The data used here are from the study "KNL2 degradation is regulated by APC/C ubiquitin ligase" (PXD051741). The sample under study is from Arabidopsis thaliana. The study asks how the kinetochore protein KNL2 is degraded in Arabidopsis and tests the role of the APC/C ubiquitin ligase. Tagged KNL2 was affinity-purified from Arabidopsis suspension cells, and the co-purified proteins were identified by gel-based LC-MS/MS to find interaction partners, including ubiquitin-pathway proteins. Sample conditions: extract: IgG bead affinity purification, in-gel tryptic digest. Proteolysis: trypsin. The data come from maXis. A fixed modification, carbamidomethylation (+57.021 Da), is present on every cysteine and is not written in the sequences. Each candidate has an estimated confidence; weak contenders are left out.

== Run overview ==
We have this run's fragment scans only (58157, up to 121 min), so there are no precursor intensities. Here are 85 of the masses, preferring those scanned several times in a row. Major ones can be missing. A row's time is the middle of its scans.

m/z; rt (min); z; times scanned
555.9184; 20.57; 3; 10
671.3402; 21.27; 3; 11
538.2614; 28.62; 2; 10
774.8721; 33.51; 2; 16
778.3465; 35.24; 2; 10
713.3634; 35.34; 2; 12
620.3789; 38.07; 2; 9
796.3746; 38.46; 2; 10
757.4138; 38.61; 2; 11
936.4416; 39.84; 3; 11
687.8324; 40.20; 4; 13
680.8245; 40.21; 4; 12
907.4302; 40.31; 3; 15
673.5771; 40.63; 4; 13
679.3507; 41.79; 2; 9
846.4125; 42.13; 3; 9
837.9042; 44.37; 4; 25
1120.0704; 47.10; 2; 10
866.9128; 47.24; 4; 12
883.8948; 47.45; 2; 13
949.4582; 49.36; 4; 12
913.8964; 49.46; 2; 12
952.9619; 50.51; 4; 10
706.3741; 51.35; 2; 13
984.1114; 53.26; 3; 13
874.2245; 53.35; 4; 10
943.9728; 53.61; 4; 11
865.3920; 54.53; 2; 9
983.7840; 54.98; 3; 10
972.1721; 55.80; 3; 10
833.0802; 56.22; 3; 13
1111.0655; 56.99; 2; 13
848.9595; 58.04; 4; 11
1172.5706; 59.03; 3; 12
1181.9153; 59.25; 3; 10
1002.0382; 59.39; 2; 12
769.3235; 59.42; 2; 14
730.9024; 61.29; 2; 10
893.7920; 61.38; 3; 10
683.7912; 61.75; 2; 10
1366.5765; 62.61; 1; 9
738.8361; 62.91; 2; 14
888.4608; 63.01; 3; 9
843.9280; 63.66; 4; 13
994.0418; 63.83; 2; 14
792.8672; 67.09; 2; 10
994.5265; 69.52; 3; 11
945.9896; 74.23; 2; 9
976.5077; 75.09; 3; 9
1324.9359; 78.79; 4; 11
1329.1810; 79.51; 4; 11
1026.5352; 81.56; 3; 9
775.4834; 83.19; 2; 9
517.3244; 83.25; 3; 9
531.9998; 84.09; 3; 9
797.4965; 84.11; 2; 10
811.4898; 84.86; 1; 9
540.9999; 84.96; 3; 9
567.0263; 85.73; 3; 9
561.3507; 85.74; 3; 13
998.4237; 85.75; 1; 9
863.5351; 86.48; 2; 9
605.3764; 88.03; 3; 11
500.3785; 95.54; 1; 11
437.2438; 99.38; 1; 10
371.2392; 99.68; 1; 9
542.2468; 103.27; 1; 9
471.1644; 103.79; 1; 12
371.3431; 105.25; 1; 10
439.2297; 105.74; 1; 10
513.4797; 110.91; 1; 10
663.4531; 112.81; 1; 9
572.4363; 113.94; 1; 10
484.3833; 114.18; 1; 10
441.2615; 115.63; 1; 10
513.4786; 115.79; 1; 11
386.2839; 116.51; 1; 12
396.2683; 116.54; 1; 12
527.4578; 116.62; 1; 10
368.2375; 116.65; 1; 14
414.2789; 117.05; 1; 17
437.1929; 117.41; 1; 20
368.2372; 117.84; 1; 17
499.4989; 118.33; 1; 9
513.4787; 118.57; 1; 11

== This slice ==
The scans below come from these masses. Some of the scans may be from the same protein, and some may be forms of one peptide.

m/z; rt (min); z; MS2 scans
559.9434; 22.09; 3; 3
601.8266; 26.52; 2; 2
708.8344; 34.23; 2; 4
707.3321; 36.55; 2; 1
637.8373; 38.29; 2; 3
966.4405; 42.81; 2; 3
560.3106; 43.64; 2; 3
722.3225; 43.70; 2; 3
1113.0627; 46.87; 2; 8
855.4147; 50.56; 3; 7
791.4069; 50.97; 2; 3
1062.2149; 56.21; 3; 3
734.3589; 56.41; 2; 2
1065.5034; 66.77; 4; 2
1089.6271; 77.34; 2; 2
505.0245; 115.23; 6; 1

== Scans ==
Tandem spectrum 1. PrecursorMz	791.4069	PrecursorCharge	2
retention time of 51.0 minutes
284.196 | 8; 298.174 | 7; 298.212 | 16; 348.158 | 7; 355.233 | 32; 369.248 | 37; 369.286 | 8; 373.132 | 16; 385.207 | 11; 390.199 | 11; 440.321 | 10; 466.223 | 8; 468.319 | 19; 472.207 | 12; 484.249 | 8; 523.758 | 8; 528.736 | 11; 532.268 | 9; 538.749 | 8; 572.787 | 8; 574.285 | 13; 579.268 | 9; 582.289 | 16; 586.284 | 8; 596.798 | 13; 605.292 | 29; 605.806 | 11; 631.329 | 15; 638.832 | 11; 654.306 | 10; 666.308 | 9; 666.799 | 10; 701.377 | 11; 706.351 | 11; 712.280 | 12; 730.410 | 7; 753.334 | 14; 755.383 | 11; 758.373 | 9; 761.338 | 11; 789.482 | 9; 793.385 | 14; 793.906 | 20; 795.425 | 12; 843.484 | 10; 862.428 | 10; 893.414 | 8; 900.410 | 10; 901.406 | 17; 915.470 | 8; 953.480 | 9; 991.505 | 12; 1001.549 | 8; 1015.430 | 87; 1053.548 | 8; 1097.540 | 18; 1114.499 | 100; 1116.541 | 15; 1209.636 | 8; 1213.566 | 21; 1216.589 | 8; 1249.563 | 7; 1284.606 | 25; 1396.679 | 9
Labelled peaks: 284.196: int. LAV, 298.212: b3+, 369.248: b4+, 385.207: int. AVVD, 440.321: a5+, 468.319: b5+, 579.268: y5+, 666.308: y6+, 753.334: y7+, 900.410: y8+, 1015.430: y9+, 1114.499: y10+, 1213.566: y11+, 1284.606: y12+
Possible sequences: {"AILAVVDFSSTSDTR": 0.99}

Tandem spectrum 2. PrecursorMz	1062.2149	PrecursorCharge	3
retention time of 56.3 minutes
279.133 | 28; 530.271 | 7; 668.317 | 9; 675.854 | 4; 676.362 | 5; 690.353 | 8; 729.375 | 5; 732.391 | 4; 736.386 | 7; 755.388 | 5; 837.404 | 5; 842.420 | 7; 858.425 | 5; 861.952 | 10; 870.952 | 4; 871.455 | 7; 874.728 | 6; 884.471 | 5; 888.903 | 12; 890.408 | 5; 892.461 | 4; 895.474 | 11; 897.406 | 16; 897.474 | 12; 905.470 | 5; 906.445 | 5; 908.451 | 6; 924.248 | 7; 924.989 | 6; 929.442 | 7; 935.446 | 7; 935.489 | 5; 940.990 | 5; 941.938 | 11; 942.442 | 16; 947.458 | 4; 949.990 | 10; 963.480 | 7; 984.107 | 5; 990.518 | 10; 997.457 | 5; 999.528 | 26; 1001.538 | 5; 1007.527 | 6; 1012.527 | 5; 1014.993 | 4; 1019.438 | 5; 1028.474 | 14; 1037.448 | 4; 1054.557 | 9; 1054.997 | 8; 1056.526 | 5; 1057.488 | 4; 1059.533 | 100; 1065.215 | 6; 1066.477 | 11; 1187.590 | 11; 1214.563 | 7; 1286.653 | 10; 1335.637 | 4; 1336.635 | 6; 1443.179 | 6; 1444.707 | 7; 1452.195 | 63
Labelled peaks: 530.271: y9++, 736.386: y6+, 861.952: b17-H2O++, 870.952: b17++, 871.455: b17++ isotope, 905.470: b18-H2O++, 908.451: y17-NH3++, 940.990: b19-H2O++, 949.990: b19++, 990.518: b20-H2O++, 999.528: b20++, 1054.557: b21-H2O++, 1056.526: prec-NH3+++, 1059.533: y9+, 1187.590: y10+, 1286.653: y11+, 1444.707: y13+
Possible sequences: {"LSIGPPHPDPIVETSSLSAVQPPEPTYDLK": 0.60}

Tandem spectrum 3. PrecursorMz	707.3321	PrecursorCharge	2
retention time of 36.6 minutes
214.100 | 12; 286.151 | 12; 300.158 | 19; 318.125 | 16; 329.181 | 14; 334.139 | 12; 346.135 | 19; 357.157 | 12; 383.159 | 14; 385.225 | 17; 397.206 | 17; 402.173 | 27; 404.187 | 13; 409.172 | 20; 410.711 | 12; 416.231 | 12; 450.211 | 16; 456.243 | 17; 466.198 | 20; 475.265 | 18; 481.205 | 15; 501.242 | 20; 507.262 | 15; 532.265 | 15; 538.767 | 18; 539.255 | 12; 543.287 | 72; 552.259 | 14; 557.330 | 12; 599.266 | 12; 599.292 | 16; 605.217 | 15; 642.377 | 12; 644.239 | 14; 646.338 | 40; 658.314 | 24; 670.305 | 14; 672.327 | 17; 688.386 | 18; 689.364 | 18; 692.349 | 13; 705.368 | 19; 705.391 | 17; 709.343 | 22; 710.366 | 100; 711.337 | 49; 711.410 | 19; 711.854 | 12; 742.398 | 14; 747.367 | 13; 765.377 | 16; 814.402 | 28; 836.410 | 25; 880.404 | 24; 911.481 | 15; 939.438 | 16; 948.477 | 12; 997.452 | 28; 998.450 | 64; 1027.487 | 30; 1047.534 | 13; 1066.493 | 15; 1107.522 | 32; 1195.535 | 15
Labelled peaks: 300.158: b3+, 409.172: y3+, 557.330: y5-CH4SO+, 747.367: y7-H2O+, 765.377: y7+, 880.404: y8+, 1027.487: y9+, 1107.522: y11-CH4SO+
Possible sequences: {"IEGSFDSGIVDM[+15.9949]K": 0.90}

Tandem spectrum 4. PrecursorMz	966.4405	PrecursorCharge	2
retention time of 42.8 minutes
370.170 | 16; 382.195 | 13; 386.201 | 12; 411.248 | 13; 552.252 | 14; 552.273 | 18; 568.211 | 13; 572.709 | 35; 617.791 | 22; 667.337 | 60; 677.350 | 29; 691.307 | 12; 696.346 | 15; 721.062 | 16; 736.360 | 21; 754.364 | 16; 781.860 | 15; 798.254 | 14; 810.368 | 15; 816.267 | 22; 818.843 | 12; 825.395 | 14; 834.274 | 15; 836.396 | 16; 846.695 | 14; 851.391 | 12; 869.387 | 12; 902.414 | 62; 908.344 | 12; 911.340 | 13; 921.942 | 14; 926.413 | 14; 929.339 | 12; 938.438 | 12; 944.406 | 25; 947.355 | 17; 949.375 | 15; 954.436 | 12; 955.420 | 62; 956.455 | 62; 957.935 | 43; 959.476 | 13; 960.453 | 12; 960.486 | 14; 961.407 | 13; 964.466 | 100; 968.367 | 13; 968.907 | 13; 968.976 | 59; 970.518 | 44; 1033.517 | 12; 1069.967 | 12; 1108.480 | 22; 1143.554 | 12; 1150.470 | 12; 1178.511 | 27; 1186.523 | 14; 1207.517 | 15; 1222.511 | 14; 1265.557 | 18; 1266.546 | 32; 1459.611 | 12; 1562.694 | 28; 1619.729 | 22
Labelled peaks: 370.170: b5+, 552.273: y5+, 667.337: b8+, 736.360: b9-H2O+, 754.364: b9+, 781.860: y14++, 810.368: y15++, 825.395: b10+, 902.414: y17++, 926.413: y8-H2O+, 944.406: y8+, 957.935: prec-NH3++, 1178.511: y10+, 1265.557: b13+, 1562.694: y14+, 1619.729: y15+
Possible sequences: {"AGPSGPSLSAYNYDSNFGK": 0.99}

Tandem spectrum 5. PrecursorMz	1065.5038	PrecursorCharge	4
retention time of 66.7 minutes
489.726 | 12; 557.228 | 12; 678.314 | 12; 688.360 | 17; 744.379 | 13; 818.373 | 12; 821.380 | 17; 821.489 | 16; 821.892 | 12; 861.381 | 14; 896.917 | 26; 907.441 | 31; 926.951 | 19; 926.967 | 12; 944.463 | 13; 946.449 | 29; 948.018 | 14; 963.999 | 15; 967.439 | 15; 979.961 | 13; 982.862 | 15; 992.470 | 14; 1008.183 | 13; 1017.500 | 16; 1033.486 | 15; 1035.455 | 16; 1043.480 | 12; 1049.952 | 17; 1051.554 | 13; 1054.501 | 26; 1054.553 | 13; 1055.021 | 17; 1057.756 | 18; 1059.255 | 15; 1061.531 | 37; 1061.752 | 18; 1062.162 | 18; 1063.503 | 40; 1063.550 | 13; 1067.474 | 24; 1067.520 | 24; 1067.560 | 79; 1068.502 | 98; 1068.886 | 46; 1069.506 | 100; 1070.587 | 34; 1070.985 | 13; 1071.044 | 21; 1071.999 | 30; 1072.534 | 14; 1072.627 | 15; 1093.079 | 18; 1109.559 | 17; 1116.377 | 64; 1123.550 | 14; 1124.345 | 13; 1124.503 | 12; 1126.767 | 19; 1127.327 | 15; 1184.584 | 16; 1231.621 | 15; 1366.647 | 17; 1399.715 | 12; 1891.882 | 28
Labelled peaks: nothing assigned
Possible sequences: no reliable match

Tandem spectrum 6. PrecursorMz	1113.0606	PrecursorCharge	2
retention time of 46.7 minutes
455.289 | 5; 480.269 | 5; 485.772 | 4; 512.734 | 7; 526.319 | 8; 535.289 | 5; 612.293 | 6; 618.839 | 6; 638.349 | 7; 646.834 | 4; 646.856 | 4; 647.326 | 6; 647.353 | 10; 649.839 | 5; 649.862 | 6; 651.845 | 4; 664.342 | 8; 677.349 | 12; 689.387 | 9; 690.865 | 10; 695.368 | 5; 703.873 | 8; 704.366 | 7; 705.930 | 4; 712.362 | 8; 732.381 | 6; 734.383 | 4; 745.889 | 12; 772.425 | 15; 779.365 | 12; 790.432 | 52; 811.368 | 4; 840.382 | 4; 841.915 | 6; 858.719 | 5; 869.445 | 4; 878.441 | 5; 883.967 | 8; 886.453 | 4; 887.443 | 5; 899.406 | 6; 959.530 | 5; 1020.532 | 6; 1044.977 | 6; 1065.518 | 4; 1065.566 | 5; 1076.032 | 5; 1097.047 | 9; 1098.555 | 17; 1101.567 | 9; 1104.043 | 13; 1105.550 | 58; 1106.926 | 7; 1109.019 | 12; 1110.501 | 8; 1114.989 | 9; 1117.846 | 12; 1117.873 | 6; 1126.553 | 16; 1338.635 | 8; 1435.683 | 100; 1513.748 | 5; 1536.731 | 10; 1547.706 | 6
Labelled peaks: 455.289: b4+, 526.319: b5+, 612.293: y11-H2O++, 689.387: b6+, 712.362: y6+, 772.425: b7-H2O+, 790.432: b7+, 1104.043: prec-H2O++, 1126.553: y10+, 1338.635: y12+, 1435.683: y13+, 1513.748: b14+, 1536.731: y14+
Possible sequences: {"LIVEAYTPPDPGPYPQDQPK": 0.90}

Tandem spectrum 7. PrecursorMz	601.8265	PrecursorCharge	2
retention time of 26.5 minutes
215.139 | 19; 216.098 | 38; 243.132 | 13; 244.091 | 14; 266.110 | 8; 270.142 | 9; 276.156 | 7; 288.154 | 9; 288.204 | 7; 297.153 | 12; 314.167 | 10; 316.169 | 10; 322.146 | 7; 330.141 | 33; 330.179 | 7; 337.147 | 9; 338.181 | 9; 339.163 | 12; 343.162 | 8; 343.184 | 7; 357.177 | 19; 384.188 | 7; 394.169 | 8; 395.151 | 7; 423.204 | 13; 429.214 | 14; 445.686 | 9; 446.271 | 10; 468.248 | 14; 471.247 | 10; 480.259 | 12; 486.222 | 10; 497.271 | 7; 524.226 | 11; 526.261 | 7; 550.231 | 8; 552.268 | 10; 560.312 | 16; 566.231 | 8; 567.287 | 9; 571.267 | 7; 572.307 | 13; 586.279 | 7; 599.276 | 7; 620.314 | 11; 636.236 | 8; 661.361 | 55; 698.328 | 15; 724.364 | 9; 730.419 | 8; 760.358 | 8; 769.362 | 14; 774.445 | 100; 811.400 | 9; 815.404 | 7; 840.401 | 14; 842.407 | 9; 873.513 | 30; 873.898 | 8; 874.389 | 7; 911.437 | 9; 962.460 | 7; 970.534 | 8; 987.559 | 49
Labelled peaks: 215.139: int. IT, 216.098: b2+, 330.141: b3+, 330.179: y3-NH3+, 429.214: b4+, 446.271: y4+, 560.312: y5+, 661.361: y6+, 774.445: y7+, 873.513: y8+, 970.534: y9-NH3+, 987.559: y9+
Possible sequences: {"SQNVITNVTAR": 0.99}

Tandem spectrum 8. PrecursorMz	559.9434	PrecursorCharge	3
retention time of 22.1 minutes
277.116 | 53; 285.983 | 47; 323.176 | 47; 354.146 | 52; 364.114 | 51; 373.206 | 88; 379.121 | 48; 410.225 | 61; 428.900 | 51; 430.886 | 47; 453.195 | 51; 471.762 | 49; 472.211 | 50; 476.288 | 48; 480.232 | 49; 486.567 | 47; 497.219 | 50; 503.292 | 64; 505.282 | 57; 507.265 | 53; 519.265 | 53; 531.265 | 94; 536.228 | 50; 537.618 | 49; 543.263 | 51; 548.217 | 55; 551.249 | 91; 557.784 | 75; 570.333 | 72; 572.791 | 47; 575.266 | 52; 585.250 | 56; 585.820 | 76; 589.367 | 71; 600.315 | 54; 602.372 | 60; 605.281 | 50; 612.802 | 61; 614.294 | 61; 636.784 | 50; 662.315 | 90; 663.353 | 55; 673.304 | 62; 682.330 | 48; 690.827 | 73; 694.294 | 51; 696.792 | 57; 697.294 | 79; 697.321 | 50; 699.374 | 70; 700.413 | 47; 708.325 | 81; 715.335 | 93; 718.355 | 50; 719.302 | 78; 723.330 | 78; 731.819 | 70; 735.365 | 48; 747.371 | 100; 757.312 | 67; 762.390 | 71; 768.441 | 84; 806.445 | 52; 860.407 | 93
Labelled peaks: 471.762: y8++, 476.288: y4+, 536.228: b10-H2O++, 589.367: y5+, 662.315: y11++, 690.827: y12++, 700.413: y6-H2O+, 747.371: y13++
Possible sequences: {"SPLGHEDHSEITVTR": 0.90}

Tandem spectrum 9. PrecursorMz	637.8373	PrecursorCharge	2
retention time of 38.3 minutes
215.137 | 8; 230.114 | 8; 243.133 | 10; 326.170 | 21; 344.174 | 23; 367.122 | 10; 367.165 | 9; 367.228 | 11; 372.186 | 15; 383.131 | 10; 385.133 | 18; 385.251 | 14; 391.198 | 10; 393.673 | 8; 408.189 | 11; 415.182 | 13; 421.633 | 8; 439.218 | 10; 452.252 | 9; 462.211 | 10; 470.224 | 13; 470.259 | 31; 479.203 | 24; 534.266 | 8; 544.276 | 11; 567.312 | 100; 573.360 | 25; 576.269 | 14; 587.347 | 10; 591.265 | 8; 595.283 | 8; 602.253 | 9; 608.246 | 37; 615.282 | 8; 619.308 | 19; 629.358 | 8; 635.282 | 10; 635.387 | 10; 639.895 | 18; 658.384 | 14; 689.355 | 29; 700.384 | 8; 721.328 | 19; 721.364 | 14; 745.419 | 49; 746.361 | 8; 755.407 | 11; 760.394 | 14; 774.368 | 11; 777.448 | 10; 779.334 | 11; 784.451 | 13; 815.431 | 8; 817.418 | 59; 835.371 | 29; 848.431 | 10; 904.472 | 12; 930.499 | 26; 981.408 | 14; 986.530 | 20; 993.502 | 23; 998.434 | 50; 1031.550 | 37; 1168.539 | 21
Labelled peaks: 215.137: a2+, 243.133: b2+, 326.170: b3-H2O+, 372.186: y7-NH3++, 567.312: b6-H2O+, 576.269: y5+, 689.355: y6+, 760.394: y7+, 817.418: y8+, 930.499: y9+, 1031.550: y10+
Possible sequences: {"LETLGALTQGDR at M+1": 0.90}

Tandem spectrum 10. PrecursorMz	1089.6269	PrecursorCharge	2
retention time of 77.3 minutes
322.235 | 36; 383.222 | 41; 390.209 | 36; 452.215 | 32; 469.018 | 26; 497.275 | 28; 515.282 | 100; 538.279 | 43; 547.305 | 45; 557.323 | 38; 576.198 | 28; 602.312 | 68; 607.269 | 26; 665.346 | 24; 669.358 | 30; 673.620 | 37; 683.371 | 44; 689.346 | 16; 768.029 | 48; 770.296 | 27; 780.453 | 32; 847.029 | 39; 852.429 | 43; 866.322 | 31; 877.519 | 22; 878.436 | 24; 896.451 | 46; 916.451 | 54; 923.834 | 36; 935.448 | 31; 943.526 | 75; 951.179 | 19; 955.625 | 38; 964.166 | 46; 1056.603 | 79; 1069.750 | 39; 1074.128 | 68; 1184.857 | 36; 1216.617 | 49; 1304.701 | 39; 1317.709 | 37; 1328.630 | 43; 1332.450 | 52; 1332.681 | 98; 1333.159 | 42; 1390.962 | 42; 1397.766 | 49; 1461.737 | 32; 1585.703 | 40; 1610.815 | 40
Labelled peaks: 547.305: y5+, 683.371: b6+, 943.526: y8+, 1056.603: y9+
Possible sequences: {"IQEVNVVGGLILPIWGTIEK": 0.60}

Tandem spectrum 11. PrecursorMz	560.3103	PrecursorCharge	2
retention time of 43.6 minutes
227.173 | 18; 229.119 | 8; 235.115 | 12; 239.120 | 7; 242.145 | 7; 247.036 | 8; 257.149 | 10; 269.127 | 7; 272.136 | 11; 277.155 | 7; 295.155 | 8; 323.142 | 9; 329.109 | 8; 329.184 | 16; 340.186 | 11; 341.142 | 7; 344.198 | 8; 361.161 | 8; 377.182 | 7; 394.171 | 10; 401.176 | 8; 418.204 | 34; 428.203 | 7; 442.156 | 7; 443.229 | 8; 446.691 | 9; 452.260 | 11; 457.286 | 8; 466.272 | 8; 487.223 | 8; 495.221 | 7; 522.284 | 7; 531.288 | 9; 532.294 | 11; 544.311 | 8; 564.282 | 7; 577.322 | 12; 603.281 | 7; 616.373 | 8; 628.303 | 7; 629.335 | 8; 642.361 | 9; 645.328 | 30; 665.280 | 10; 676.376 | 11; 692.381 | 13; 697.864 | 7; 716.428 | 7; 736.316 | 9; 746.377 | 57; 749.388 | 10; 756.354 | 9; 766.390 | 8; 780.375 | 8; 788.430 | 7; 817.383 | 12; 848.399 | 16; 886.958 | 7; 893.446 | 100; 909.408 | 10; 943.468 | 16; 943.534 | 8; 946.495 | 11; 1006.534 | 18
Labelled peaks: 227.173: b2+, 401.176: y4-NH3+, 418.204: y4+, 531.288: y5+, 628.303: y6-NH3+, 645.328: y6+, 746.377: y7+, 893.446: y8+, 1006.534: y9+
Possible sequences: {"LLFTNLGGER": 0.99}

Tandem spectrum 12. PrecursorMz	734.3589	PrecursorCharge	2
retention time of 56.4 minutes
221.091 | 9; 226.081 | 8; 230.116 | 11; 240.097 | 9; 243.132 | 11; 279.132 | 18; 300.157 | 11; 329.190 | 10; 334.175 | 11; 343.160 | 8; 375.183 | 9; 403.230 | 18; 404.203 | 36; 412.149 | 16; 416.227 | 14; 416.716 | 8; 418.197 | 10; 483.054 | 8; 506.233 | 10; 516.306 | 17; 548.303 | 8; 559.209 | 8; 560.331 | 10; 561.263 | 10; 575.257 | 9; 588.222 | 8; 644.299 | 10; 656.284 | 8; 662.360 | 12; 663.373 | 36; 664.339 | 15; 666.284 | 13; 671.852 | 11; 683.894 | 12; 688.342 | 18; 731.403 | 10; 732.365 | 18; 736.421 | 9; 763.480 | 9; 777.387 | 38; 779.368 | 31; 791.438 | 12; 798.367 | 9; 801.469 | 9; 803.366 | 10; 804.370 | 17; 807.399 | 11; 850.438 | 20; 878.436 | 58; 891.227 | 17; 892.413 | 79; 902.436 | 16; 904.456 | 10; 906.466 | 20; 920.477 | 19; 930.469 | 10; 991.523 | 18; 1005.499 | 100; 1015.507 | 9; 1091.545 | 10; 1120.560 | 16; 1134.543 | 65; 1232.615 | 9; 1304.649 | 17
Labelled peaks: 221.091: b2+, 300.157: int. GLE, 329.190: y3+, 334.175: b3+, 416.227: y4+, 662.360: y6+, 777.387: y7+, 892.413: y8+, 1005.499: y9+, 1134.543: y10+, 1304.649: y12+
Possible sequences: {"YGLELDDFVSGPR": 0.99}

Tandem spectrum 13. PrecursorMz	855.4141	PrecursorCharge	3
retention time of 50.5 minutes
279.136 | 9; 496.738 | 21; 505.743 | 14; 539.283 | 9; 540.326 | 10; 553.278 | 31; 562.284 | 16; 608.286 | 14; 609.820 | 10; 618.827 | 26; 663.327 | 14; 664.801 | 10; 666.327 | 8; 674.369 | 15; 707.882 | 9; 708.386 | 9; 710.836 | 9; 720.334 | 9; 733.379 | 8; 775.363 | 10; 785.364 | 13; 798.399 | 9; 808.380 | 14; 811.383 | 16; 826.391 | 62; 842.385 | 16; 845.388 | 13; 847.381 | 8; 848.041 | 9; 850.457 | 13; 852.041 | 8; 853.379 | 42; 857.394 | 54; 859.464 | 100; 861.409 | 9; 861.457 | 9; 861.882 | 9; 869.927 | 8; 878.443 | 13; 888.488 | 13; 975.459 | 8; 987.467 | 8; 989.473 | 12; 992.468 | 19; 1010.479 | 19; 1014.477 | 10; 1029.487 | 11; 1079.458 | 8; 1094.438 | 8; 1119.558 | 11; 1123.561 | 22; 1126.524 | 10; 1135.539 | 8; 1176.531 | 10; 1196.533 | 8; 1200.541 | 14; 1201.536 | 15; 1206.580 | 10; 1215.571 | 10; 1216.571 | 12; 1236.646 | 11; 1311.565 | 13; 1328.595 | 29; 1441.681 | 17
Labelled peaks: 608.286: y11++, 785.364: y14++, 989.473: y9+, 992.468: b8+, 1200.541: b10-H2O+, 1201.536: b10-NH3+, 1215.571: y11+, 1216.571: y11+ isotope
Possible sequences: {"FVEENYPLPEQPEPLSEDDSVK at M+3": 0.50}

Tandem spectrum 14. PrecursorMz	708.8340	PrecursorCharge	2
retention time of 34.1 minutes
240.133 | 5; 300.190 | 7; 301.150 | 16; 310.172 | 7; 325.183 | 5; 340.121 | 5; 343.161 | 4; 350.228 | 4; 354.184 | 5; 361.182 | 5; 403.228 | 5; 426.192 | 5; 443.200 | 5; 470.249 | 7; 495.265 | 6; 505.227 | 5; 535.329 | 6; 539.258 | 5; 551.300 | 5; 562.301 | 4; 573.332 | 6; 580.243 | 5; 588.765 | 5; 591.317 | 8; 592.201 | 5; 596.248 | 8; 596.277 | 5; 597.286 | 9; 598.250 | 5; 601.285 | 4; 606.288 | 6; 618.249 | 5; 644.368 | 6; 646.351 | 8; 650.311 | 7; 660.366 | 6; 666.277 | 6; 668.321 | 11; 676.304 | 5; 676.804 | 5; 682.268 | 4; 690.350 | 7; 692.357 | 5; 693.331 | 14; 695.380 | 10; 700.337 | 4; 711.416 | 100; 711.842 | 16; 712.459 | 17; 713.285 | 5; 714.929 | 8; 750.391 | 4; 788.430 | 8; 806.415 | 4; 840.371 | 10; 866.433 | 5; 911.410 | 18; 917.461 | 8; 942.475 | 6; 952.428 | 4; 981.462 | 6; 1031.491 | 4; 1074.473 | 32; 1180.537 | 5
Labelled peaks: 325.183: b4-H2O+, 650.311: y6-H2O+, 668.321: y6+, 840.371: y8+, 911.410: y9+, 1074.473: y10+
Possible sequences: {"GVSVYADGSFEGTK": 0.90}

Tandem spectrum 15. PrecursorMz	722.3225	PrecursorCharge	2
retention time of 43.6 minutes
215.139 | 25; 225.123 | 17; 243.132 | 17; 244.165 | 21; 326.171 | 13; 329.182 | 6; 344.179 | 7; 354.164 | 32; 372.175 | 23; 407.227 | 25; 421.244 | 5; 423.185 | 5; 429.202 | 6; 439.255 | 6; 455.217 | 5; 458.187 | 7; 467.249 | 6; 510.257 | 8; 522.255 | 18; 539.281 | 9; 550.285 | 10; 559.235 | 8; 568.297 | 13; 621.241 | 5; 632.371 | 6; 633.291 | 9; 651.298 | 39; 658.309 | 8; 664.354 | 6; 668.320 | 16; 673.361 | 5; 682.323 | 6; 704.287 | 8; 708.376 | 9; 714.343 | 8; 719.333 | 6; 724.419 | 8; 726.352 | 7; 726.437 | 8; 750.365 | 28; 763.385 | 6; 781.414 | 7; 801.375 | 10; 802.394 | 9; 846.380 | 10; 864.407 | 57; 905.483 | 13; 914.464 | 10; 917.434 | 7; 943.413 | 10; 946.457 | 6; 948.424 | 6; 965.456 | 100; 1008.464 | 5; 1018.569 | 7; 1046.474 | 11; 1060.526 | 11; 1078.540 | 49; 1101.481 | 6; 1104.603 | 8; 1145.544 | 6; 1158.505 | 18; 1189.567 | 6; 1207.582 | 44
Labelled peaks: 510.257: y4+, 714.343: y6+, 943.413: y8+, 1101.481: y10+, 1158.505: y11+
Possible sequences: {"DGLGSANDGFFESK": 0.90}

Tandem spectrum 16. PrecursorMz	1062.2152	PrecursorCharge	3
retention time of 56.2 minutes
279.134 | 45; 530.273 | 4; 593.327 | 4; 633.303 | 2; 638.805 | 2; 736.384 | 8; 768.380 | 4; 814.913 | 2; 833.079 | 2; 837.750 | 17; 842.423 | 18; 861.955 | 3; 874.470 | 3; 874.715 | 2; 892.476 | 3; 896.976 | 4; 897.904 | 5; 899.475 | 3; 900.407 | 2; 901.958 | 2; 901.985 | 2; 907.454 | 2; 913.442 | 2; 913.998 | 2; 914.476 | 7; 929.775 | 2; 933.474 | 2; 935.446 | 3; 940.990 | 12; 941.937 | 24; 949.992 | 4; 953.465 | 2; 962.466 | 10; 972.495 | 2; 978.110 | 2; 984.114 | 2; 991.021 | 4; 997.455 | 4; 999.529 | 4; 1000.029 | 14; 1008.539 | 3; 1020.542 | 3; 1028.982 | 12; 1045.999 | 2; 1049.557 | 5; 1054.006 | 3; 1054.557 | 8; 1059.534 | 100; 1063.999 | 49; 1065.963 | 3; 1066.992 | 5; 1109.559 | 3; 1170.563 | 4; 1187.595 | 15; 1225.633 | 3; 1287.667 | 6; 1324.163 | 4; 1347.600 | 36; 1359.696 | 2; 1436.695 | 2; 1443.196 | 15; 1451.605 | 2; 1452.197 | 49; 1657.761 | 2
Labelled peaks: 530.273: y9++, 736.384: y6+, 861.955: b17-H2O++, 914.476: b9+, 940.990: b19-H2O++, 949.992: b19++, 962.466: y8+, 972.495: y18-H2O++, 999.529: b20++, 1054.557: b21-H2O++, 1059.534: y9+, 1170.563: y10-NH3+, 1187.595: y10+, 1324.163: b26++
Possible sequences: {"LSIGPPHPDPIVETSSLSAVQPPEPTYDLK": 0.60}

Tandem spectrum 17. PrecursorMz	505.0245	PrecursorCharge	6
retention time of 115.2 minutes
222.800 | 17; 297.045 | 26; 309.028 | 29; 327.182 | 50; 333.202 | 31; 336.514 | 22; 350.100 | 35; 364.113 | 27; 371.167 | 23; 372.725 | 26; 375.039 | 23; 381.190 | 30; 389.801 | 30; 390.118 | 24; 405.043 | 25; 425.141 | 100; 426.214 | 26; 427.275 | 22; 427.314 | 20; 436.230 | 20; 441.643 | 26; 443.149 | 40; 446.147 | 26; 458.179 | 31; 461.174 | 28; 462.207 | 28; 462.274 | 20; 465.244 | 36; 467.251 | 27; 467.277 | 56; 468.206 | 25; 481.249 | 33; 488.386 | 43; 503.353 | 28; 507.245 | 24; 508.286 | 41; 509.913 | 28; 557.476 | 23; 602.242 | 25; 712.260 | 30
Labelled peaks: nothing assigned
Possible sequences: no confident match

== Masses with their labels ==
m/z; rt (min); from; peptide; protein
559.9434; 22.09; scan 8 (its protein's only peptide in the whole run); SPLGHEDHSEITVTR; SMC2-2 (rests on one peptide)
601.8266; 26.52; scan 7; SQNVITNVTAR; HST1
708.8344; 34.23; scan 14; GVSVYADGSFEGTK; HST1
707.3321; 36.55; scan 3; IEGSFDSGIVDM[+15.9949]K; FGT1
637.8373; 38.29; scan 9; LETLGALTQGDR at M+1; FGT1
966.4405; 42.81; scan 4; AGPSGPSLSAYNYDSNFGK; FGT1
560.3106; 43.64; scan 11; LLFTNLGGER; FGT1
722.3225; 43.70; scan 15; DGLGSANDGFFESK; FGT1
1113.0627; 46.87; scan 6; LIVEAYTPPDPGPYPQDQPK; EMB2765 (A0A178VV92)
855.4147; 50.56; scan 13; FVEENYPLPEQPEPLSEDDSVK at M+3 (only a guess); FGT1, if the peptide is right
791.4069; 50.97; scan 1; AILAVVDFSSTSDTR; HST1
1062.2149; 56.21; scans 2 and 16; LSIGPPHPDPIVETSSLSAVQPPEPTYDLK (uncertain); FGT1, if the peptide is right
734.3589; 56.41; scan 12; YGLELDDFVSGPR; FGT1
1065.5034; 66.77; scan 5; unlabelled; -
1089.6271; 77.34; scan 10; IQEVNVVGGLILPIWGTIEK (uncertain); FGT1, if the peptide is right
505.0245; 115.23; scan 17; unlabelled; -

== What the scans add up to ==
- Scans 1, 7 and 14: 3 peptides of Protein HASTY 1 (HST1, Q0WP44). These scans cover residues 14-28, 815-828 and 1169-1179 of its 1202 residues.
- Scans 3, 4, 9, 11, 12 and 15: 6 peptides of Protein FORGETTER 1 (FGT1, F4IF36). These scans cover residues 600-612, 905-914, 924-935, 937-955, 1064-1076 and 1125-1138 of its 1295 residues. Scans 2, 10, 13 and 16 may belong here too.